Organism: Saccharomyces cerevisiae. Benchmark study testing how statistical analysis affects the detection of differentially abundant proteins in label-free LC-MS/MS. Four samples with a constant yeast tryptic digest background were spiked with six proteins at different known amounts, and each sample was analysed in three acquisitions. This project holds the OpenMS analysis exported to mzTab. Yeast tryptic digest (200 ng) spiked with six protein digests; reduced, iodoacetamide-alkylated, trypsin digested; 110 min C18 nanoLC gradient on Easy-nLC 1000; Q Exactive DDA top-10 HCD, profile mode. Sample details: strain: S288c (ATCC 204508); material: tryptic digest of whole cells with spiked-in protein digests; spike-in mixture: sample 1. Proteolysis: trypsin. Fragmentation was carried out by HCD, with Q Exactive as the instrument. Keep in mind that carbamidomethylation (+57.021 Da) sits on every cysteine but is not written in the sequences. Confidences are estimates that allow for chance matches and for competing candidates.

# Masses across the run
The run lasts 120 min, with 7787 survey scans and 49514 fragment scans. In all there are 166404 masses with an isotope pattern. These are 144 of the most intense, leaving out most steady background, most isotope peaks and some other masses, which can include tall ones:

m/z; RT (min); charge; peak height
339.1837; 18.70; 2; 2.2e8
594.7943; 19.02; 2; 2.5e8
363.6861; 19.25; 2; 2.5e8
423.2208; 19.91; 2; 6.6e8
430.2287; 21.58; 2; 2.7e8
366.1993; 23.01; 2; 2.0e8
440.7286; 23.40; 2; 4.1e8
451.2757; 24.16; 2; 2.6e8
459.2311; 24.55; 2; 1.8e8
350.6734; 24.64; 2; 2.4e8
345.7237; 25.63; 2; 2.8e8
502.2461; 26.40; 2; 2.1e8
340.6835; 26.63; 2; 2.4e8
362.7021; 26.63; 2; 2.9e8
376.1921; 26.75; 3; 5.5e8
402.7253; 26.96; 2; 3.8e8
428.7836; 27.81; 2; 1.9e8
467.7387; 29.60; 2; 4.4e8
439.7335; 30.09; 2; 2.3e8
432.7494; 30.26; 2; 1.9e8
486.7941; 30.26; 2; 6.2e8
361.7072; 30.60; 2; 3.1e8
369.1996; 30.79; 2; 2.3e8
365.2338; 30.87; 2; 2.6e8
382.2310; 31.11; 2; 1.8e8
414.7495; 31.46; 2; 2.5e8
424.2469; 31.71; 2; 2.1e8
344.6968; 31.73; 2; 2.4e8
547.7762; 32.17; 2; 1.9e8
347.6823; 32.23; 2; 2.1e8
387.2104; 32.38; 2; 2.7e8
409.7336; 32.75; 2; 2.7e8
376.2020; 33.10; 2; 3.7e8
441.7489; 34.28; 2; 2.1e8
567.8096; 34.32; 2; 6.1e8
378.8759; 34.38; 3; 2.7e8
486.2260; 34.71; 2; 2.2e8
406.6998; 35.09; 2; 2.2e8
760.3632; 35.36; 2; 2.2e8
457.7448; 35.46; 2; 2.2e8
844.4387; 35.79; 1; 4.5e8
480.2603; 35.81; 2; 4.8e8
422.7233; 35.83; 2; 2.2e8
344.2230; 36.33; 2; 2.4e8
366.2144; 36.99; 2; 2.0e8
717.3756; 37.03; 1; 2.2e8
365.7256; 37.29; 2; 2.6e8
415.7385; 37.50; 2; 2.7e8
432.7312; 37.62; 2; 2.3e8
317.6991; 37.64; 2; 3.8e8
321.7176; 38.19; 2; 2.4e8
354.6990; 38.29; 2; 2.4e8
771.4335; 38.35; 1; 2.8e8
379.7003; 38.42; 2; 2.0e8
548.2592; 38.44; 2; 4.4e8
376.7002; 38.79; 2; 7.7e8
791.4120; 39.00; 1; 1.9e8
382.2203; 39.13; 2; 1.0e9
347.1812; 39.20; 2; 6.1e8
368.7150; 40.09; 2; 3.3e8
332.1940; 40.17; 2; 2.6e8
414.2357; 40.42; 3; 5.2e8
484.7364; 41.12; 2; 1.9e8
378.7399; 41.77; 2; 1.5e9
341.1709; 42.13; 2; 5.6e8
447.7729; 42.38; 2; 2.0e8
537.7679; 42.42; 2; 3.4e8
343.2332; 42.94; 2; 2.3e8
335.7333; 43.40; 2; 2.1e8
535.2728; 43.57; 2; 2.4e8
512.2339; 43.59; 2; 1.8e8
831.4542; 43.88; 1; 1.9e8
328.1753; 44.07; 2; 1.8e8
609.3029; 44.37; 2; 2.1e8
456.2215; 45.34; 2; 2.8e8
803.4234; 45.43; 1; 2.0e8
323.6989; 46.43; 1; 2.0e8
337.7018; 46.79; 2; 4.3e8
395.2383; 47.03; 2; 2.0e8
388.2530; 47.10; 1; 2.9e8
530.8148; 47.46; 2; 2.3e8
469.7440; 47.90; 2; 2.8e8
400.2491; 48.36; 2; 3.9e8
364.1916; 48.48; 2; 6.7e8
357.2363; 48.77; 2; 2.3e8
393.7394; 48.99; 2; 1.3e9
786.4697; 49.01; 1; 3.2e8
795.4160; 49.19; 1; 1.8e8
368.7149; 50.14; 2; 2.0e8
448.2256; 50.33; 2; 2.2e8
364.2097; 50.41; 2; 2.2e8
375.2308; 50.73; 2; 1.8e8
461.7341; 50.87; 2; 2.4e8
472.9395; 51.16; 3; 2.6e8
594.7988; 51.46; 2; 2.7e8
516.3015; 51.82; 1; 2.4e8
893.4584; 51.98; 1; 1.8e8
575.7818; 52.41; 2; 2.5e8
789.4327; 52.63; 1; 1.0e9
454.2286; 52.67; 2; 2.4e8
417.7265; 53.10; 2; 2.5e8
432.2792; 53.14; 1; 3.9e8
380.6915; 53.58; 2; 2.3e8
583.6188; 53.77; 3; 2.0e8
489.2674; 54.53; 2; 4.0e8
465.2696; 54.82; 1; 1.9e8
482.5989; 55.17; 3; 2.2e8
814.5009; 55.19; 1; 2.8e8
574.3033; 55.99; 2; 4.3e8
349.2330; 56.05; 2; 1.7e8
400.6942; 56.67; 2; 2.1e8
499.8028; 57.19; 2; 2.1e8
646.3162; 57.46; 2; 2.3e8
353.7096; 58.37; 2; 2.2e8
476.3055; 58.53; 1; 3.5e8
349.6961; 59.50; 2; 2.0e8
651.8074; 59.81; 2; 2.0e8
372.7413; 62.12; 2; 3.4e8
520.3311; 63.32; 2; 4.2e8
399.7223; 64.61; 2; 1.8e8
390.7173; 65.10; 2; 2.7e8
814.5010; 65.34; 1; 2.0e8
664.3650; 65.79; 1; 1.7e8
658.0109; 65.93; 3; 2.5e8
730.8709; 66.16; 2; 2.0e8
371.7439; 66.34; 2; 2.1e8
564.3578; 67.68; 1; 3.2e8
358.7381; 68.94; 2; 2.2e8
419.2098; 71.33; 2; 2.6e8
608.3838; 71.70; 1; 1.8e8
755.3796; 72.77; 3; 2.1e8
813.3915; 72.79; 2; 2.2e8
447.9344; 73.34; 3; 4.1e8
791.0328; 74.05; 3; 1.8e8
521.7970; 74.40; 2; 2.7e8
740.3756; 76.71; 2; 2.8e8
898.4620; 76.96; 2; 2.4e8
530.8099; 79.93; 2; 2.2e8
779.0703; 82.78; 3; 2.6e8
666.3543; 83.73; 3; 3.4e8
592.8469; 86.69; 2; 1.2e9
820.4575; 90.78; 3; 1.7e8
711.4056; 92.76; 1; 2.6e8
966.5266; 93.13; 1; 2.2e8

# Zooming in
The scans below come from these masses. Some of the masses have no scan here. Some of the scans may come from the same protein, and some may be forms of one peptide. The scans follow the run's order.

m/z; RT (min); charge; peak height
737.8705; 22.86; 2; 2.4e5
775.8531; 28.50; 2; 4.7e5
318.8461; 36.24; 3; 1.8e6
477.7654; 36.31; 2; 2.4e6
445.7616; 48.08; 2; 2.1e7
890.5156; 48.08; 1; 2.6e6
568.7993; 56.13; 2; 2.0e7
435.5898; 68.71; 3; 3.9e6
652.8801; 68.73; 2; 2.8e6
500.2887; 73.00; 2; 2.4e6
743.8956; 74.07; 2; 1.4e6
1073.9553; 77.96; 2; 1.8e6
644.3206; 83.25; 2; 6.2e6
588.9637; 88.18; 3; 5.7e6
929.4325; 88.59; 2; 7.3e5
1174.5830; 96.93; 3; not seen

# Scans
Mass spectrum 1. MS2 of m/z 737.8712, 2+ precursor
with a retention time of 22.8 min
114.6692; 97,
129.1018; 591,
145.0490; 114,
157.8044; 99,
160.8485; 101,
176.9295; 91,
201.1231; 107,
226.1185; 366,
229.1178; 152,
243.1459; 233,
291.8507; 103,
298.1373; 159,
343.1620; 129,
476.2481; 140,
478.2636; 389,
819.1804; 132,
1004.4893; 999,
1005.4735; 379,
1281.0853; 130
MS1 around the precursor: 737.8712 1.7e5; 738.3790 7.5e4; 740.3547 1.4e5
Match: VENKPEASESVTGK (0.60)
Source protein: Pre-mRNA-splicing factor SAD1 (SAD1, P43589), if the peptide is right
Assignments: y1-H2O = 129.1018, a2 = 201.1231, b2 = 229.1178, internal-PEA = 298.1373, b3 = 343.1620, y10 = 1004.4893

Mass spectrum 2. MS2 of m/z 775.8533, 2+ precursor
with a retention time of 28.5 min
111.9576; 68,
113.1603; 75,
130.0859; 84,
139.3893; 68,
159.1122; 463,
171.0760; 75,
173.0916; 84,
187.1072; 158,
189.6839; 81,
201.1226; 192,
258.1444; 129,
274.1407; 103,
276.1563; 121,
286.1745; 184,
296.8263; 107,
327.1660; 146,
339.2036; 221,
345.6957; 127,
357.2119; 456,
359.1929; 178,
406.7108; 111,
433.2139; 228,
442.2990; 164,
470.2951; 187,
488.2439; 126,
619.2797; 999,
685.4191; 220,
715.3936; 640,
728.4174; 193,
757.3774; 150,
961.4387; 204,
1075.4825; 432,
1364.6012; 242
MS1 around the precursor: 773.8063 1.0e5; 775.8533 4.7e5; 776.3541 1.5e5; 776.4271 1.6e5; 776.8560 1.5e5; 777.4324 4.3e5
Match: SVSTTNDNIGESGNR (0.90)
Source protein: Bromodomain-containing factor 2 (BDF2, Q07442)
Assignments: a2 = 159.1122, b2 = 187.1072, b3 = 274.1407, y4 = 433.2139, y6 = 619.2797, y9 = 961.4387, y10 = 1075.4825, y13 = 1364.6012

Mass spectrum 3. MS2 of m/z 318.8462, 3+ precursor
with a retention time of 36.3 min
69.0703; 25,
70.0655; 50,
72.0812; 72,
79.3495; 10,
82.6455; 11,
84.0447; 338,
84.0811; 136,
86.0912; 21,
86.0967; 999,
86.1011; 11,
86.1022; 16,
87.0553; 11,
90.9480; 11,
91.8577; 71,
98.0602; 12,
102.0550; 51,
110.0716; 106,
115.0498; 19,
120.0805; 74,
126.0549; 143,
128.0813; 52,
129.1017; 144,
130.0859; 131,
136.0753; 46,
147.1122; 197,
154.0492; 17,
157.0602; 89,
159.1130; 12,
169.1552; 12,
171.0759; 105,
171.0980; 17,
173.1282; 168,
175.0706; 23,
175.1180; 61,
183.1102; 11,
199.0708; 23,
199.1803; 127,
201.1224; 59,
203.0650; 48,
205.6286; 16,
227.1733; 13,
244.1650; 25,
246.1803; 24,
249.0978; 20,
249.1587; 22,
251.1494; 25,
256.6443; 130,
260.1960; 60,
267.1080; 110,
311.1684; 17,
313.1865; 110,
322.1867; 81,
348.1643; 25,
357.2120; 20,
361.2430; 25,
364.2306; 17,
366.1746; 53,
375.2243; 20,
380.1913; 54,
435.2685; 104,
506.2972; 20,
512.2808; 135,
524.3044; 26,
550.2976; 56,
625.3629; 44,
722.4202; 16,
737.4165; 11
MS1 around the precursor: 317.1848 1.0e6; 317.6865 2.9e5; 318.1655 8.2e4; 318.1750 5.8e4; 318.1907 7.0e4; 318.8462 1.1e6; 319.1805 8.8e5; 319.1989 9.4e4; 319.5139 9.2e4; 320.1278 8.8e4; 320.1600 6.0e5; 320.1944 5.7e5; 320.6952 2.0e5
Match: ESLIHEVK (0.99)
Source protein: Cysteine--tRNA ligase (YNL247W, P53852)
Assignments: imm. V = 72.0812, imm. E-H2O = 84.0447, imm. K-NH3 = 84.0811, imm. L/I = 86.0967, a1 = 102.0550, imm. H = 110.0716, y1-H2O = 129.1017, y1-NH3 = 130.0859, y1 = 147.1122, internal-SL-CO = 173.1282, internal-SL-H2O = 183.1102, b2-H2O = 199.0708, internal-LI-CO = 199.1803, internal-SL = 201.1224, internal-LI = 227.1733, y2 = 246.1803, internal-HE-H2O = 249.0978, internal-IH = 251.1494, y4(2+) = 256.6443, internal-HE = 267.1080, y5(2+) = 313.1865, internal-HEV-H2O = 348.1643, y3-H2O = 357.2120, internal-LIH = 364.2306, internal-HEV = 366.1746, y3 = 375.2243, internal-IHE = 380.1913, y4 = 512.2808, y5 = 625.3629

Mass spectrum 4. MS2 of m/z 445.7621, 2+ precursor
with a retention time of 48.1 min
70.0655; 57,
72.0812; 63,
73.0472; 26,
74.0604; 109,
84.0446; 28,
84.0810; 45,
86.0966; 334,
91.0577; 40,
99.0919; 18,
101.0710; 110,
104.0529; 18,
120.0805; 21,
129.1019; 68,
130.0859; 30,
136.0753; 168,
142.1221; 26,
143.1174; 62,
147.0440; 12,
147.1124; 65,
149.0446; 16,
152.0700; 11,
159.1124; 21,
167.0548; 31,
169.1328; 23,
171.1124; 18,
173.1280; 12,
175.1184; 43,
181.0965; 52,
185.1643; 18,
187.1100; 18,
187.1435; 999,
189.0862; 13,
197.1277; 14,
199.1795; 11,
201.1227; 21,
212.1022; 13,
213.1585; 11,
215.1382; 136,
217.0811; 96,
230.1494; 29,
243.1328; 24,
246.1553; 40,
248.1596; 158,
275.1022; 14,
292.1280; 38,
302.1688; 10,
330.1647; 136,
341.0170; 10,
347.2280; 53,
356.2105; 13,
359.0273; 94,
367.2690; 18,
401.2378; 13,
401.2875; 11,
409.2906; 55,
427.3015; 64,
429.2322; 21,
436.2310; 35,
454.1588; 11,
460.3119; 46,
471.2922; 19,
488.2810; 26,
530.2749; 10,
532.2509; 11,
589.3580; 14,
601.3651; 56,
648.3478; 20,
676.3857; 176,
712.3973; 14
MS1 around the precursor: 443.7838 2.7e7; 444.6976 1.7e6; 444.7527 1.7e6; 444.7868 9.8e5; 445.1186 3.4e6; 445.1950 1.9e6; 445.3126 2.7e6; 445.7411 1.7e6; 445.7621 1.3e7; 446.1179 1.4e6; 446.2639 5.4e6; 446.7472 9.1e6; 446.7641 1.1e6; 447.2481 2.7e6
Match: TLSELVTK (0.99)
Source protein: Cysteine--tRNA ligase (YNL247W, P53852)
Assignments: imm. V = 72.0812, a1 = 74.0604, imm. E-H2O = 84.0446, imm. K-NH3 = 84.0810, imm. L/I = 86.0966, y1-H2O = 129.1019, y1-NH3 = 130.0859, y1 = 147.1124, internal-LS-CO = 173.1280, internal-LV-CO = 185.1643, a2 = 187.1435, internal-SE-CO = 189.0862, b2-H2O = 197.1277, internal-LS = 201.1227, internal-LV = 213.1585, b2 = 215.1382, internal-SE = 217.0811, y2-H2O = 230.1494, internal-EL = 243.1328, y2 = 248.1596, b3 = 302.1688, internal-LSE = 330.1647, y3 = 347.2280, internal-SELV = 429.2322, y4 = 460.3119, y5 = 589.3580, y6 = 676.3857

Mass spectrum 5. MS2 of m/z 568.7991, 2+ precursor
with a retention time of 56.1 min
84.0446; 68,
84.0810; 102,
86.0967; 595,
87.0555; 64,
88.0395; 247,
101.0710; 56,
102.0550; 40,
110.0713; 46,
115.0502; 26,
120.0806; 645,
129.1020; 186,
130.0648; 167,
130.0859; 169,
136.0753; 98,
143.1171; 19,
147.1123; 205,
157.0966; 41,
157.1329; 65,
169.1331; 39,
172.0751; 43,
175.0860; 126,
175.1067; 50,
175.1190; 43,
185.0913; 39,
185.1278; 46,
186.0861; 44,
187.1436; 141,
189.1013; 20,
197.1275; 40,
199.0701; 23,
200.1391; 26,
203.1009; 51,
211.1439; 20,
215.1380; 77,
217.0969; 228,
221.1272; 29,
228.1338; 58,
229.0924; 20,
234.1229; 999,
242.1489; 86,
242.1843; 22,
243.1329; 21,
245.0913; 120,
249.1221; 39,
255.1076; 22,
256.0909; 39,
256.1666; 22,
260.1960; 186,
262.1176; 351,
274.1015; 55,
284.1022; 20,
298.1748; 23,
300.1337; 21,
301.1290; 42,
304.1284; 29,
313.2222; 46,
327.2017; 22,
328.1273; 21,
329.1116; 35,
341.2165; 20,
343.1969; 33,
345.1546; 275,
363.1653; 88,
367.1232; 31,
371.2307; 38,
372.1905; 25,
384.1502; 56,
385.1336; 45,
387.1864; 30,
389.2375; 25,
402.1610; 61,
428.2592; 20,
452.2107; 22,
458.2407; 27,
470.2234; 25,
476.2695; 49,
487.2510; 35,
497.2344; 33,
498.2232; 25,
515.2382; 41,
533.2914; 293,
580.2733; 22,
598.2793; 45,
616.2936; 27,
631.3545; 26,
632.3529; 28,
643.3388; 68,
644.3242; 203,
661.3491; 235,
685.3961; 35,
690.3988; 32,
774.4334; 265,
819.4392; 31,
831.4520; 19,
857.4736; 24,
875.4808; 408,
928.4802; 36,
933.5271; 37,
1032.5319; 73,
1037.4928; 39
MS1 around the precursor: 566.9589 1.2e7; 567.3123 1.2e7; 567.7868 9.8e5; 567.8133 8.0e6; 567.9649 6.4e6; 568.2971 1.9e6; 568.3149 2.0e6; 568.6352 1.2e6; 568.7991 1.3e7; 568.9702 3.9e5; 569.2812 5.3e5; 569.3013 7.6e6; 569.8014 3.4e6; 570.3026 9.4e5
Match: NFTIQGSEIK (0.99)
Source protein: Cysteine--tRNA ligase (YNL247W, P53852)
Assignments: imm. E-H2O = 84.0446, imm. K-NH3 = 84.0810, imm. L/I = 86.0967, a1 = 87.0555, imm. Q = 101.0710, imm. E = 102.0550, imm. F = 120.0806, y1-H2O = 129.1020, y1-NH3 = 130.0859, y1 = 147.1123, internal-QG = 186.0861, internal-TI-CO = 187.1436, internal-TI-H2O = 197.1275, internal-TI = 215.1380, internal-FT-CO = 221.1272, a2 = 234.1229, internal-IQ = 242.1489, y2-H2O = 242.1843, internal-EI = 243.1329, b2-NH3 = 245.0913, internal-FT = 249.1221, internal-GSE-H2O = 256.0909, y2 = 260.1960, b2 = 262.1176, internal-GSE = 274.1015, internal-TIQ = 343.1969, b3-H2O = 345.1546, b3 = 363.1653, y3-H2O = 371.2307, internal-GSEI = 387.1864, y3 = 389.2375, internal-QGSE = 402.1610, b4-H2O = 458.2407, y4 = 476.2695, y5 = 533.2914, y6-H2O = 643.3388, y6-NH3 = 644.3242, y6 = 661.3491, y7 = 774.4334, y8-H2O = 857.4736, y8 = 875.4808

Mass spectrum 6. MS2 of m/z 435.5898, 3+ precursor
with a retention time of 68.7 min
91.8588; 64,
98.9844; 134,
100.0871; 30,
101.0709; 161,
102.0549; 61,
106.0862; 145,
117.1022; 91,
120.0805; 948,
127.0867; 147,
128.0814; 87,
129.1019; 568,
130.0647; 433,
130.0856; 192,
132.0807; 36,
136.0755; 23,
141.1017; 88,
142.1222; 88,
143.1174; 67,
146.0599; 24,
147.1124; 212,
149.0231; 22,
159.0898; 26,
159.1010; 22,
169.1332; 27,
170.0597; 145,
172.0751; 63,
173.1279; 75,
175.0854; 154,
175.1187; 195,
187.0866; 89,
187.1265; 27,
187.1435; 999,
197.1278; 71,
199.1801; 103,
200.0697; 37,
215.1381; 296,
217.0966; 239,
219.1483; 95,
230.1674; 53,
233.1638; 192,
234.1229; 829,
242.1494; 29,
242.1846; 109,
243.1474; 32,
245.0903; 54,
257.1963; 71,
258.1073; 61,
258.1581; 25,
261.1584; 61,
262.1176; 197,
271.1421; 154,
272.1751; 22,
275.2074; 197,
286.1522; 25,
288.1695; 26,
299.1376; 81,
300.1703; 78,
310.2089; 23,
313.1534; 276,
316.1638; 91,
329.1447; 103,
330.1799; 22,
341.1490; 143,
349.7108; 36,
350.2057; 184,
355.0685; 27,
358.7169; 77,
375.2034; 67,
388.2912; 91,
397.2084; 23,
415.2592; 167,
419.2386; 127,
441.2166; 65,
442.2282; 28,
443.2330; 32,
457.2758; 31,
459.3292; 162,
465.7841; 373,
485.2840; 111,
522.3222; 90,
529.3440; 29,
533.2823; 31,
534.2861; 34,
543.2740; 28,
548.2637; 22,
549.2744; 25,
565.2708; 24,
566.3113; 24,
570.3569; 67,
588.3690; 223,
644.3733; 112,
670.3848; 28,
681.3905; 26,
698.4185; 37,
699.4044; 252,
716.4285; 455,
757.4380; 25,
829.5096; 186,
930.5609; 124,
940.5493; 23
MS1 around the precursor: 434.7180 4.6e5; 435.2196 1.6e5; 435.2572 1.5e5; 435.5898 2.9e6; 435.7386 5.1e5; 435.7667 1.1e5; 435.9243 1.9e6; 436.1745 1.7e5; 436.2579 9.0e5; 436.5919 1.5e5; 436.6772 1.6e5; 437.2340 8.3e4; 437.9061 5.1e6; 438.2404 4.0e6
Match: NFITIQEALKK (0.99)
Source protein: Cysteine--tRNA ligase (YNL247W, P53852)
Assignments: imm. Q = 101.0709, imm. E = 102.0549, imm. F = 120.0805, y1-H2O = 129.1019, y1-NH3 = 130.0856, y1 = 147.1124, internal-IT-CO = 187.1435, internal-IT-H2O = 197.1278, internal-IT = 215.1381, y4(2+) = 230.1674, internal-FI-CO = 233.1638, a2 = 234.1229, internal-IQ = 242.1494, internal-LK = 242.1846, b2-NH3 = 245.0903, y2-H2O = 257.1963, internal-QE = 258.1073, internal-FI = 261.1584, b2 = 262.1176, y2 = 275.2074, internal-QEA = 329.1447, y6-H2O(2+) = 349.7108, y6-NH3(2+) = 350.2057, y6(2+) = 358.7169, b3 = 375.2034, y3 = 388.2912, y7(2+) = 415.2592, internal-IQEA = 442.2282, y4 = 459.3292, y8(2+) = 465.7841, y9(2+) = 522.3222, y5-H2O = 570.3569, y5 = 588.3690, y6-H2O = 698.4185, y6-NH3 = 699.4044, y6 = 716.4285, y7 = 829.5096, y8 = 930.5609

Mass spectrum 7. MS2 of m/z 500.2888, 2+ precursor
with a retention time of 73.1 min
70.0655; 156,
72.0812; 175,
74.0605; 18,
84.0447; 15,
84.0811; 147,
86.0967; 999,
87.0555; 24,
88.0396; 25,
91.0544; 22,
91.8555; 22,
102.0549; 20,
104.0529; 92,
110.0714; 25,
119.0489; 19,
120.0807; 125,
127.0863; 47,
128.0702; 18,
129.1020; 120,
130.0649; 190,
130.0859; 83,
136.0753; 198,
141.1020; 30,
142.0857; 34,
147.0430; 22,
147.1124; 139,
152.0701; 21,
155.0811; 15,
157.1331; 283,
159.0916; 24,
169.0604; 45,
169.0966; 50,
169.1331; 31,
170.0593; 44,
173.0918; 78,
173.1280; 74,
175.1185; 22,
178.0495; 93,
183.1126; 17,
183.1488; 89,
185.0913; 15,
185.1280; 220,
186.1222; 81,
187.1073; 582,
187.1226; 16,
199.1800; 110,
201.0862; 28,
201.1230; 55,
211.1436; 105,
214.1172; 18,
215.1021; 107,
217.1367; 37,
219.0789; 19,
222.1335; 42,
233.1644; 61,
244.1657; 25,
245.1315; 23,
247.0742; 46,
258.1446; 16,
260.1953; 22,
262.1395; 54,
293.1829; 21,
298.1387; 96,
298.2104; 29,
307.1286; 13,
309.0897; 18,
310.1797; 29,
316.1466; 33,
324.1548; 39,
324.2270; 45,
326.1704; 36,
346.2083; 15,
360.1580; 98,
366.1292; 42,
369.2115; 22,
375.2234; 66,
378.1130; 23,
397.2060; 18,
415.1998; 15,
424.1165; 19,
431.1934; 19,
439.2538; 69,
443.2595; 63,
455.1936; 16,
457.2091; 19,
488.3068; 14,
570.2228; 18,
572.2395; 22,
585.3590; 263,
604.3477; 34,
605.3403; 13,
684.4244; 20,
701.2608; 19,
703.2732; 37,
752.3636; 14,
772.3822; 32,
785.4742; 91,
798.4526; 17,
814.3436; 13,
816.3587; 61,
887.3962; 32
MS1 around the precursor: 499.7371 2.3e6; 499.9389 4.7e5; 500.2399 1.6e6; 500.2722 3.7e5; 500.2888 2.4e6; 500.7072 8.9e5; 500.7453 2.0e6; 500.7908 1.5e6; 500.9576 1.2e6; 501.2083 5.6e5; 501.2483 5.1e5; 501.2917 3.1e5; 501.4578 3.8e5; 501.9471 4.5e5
Match: DVTVPLLDK (0.99)
Source protein: Cysteine--tRNA ligase (YNL247W, P53852)
Assignments: imm. P = 70.0655, imm. V = 72.0812, imm. T = 74.0605, imm. K-NH3 = 84.0811, imm. L/I = 86.0967, a1 = 88.0396, y1-H2O = 129.1020, y1-NH3 = 130.0859, y1 = 147.1124, internal-VT-CO = 173.1280, internal-VT-H2O = 183.1126, internal-PL-CO = 183.1488, a2 = 187.1073, internal-VT = 201.1230, internal-PL = 211.1436, b2 = 215.1021, y2 = 262.1395, y5(2+) = 293.1829, b3-H2O = 298.1387, b3 = 316.1466, internal-PLL = 324.2270, y3 = 375.2234, b4-H2O = 397.2060, internal-PLLD = 439.2538, y4 = 488.3068, y5 = 585.3590, y6 = 684.4244, y7 = 785.4742

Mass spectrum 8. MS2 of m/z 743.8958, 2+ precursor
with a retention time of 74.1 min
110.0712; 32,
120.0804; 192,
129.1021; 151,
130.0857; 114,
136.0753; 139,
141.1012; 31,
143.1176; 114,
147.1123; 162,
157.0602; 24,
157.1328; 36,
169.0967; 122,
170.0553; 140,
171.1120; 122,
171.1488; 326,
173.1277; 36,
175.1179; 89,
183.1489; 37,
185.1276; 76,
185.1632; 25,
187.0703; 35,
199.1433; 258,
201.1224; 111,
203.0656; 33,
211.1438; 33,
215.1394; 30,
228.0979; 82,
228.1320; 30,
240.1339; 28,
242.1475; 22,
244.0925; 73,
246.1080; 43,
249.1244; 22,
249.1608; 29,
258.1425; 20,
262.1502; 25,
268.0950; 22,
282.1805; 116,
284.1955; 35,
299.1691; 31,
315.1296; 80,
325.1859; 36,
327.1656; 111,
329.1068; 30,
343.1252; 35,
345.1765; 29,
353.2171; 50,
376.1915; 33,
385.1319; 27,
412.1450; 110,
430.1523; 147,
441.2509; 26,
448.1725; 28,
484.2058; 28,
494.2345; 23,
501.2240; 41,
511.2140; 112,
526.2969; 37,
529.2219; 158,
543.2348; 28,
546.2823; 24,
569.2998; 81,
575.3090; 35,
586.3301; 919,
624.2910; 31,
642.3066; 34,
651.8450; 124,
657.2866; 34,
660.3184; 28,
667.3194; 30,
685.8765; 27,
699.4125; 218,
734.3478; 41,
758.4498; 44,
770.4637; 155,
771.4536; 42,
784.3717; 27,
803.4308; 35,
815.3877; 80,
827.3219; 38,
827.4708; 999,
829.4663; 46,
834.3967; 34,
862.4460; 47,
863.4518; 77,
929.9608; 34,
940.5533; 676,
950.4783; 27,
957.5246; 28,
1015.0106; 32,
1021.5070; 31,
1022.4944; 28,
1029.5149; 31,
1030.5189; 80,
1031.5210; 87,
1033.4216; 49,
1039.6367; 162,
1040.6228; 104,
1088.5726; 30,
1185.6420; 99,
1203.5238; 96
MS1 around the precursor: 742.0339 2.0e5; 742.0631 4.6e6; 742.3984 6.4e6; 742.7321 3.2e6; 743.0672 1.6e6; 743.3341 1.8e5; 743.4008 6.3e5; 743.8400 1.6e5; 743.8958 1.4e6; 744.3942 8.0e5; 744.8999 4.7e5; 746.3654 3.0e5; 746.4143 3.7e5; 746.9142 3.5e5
Match: SDSGTVLGAIPLNSR (0.99)
Source protein: AN1-type zinc finger protein TMC1 (TMC1, Q08422)
Assignments: internal-LG-CO = 143.1176, internal-AI-CO = 157.1328, internal-LG = 171.1120, internal-TV-CO = 173.1277, y1 = 175.1179, internal-IP-CO = 183.1489, internal-AI = 185.1276, internal-TV = 201.1224, b2 = 203.0656, internal-IP = 211.1438, internal-SGT-H2O = 228.0979, internal-LN = 228.1320, internal-GTV-H2O = 240.1339, internal-LGA = 242.1475, internal-SGT = 246.1080, internal-GTV = 258.1425, y2 = 262.1502, internal-AIP = 282.1805, internal-PLN = 325.1859, b4-H2O = 329.1068, internal-SGTV = 345.1765, y3 = 376.1915, b5-H2O = 430.1523, b6-H2O = 529.2219, y5-NH3 = 569.2998, y5 = 586.3301, b7-H2O = 642.3066, b7 = 660.3184, y6 = 699.4125, y8 = 827.4708, y9 = 940.5533

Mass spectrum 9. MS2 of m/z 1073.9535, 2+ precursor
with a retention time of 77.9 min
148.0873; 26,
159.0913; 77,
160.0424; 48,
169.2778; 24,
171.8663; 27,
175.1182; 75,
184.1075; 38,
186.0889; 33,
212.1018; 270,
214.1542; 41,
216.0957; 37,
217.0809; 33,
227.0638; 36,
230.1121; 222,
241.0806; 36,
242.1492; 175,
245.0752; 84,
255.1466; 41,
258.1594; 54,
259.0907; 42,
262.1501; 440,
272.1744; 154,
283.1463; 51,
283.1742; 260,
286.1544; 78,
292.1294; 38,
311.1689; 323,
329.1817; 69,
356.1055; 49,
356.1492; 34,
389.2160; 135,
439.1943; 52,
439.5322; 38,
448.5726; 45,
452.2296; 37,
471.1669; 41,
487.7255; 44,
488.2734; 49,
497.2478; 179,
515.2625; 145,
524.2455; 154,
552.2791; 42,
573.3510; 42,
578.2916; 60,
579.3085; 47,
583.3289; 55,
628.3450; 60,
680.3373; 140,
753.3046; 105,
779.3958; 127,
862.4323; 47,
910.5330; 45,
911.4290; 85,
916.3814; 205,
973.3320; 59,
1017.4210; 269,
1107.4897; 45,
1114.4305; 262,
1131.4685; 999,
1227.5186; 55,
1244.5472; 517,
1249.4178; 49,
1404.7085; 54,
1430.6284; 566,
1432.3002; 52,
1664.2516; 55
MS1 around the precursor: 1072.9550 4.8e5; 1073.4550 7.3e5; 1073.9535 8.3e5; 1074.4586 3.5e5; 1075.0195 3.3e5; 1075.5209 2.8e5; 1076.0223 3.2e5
Match: no peptide assigned

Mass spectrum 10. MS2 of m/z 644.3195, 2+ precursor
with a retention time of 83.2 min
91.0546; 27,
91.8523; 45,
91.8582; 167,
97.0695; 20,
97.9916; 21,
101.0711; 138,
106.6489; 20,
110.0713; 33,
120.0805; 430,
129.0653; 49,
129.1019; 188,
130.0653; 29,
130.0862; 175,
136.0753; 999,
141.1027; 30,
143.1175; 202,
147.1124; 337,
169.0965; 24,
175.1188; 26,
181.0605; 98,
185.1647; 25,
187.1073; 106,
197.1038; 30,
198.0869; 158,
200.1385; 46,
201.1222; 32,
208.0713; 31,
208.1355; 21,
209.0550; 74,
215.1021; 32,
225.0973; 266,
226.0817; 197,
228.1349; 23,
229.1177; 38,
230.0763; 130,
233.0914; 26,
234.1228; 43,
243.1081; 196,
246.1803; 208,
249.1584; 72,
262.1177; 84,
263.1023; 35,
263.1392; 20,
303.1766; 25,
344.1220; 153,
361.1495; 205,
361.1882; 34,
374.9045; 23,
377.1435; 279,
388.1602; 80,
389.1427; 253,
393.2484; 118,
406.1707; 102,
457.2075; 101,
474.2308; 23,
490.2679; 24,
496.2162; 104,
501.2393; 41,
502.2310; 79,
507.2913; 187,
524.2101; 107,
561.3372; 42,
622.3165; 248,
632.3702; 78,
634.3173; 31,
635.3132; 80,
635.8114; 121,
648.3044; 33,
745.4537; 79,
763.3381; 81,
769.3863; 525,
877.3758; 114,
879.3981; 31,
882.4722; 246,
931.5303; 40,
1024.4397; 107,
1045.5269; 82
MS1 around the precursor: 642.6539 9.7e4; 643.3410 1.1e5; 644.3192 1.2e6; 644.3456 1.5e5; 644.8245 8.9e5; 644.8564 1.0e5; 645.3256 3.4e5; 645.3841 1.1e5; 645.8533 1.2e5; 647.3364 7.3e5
Match: QNYLFDNFVK (0.99)
Source protein: Cysteine--tRNA ligase (YNL247W, P53852)
Assignments: a1 = 101.0711, imm. F = 120.0805, y1-H2O = 129.1019, y1-NH3 = 130.0862, imm. Y = 136.0753, y1 = 147.1124, b2-H2O = 225.0973, b2-NH3 = 226.0817, internal-DN = 230.0763, internal-NF-CO = 234.1228, b2 = 243.1081, y2 = 246.1803, internal-NF = 262.1177, internal-FD = 263.1023, internal-NFV = 361.1882, internal-FDN = 377.1435, b3-H2O = 388.1602, b3-NH3 = 389.1427, y3 = 393.2484, b3 = 406.1707, y4-NH3 = 490.2679, b4-H2O = 501.2393, b4-NH3 = 502.2310, y4 = 507.2913, internal-FDNF = 524.2101, y5 = 622.3165, precursor-H2O(2+) = 635.3132, precursor-NH3(2+) = 635.8114, b6-H2O = 763.3381, y6 = 769.3863, b7-H2O = 877.3758, y7 = 882.4722, b8-H2O = 1024.4397, y8 = 1045.5269

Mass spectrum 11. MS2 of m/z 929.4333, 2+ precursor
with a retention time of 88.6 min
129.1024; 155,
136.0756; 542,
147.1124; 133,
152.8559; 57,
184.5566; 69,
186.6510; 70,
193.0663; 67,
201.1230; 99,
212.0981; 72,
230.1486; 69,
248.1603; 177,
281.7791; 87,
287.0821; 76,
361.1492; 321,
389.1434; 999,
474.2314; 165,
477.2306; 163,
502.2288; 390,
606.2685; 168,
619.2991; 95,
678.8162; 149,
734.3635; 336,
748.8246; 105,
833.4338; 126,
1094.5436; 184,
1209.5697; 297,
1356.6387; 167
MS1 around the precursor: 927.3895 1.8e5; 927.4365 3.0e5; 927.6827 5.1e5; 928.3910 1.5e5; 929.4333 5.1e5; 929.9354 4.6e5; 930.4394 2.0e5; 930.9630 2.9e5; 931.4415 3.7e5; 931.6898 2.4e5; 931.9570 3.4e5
Match: [Gln->pyro-Glu]-QNYLFDNFVKENDTK (0.99)
Source protein: Cysteine--tRNA ligase (YNL247W, P53852)
Assignments: y1-H2O = 129.1024, imm. Y = 136.0756, y1 = 147.1124, y2-H2O = 230.1486, y2 = 248.1603, a3 = 361.1492, b3 = 389.1434, a4 = 474.2314, y4 = 477.2306, b4 = 502.2288, y5 = 606.2685, y11(2+) = 678.8162, y6 = 734.3635, y7 = 833.4338, y9 = 1094.5436, y10 = 1209.5697, y11 = 1356.6387

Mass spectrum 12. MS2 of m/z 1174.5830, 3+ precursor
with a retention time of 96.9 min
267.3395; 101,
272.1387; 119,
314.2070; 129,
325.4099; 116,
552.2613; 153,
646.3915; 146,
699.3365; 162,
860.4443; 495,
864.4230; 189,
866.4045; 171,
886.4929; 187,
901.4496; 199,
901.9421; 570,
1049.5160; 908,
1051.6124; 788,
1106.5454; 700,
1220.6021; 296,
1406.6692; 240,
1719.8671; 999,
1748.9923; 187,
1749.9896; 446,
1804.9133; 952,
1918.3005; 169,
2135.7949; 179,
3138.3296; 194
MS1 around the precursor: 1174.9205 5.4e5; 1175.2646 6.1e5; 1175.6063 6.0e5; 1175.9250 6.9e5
Match: none found

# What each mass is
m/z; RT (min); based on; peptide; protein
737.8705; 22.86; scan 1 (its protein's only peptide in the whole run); VENKPEASESVTGK (uncertain); SAD1, if the peptide is right (rests on one peptide)
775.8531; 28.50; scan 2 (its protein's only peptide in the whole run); SVSTTNDNIGESGNR; BDF2 (rests on one peptide)
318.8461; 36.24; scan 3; ESLIHEVK; YNL247W
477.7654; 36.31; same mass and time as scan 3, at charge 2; ESLIHEVK; YNL247W
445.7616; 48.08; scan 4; TLSELVTK; YNL247W
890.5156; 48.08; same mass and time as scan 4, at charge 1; TLSELVTK; YNL247W
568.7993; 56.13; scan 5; NFTIQGSEIK; YNL247W
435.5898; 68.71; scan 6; NFITIQEALKK; YNL247W
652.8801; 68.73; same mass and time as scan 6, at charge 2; NFITIQEALKK; YNL247W
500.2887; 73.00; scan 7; DVTVPLLDK; YNL247W
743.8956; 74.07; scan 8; SDSGTVLGAIPLNSR; TMC1
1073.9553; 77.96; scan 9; unknown; -
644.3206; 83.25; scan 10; QNYLFDNFVK; YNL247W
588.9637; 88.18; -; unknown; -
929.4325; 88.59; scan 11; [Gln->pyro-Glu]-QNYLFDNFVKENDTK; YNL247W
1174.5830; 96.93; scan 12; unknown; -

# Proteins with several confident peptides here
- Scans 3, 4, 5, 6, 7, 10 and 11: 7 peptides of Cysteine--tRNA ligase (YNL247W, P53852). These scans cover residues 116-130, 150-159, 214-222, 434-444, 467-474 and 538-545 of its 767 residues.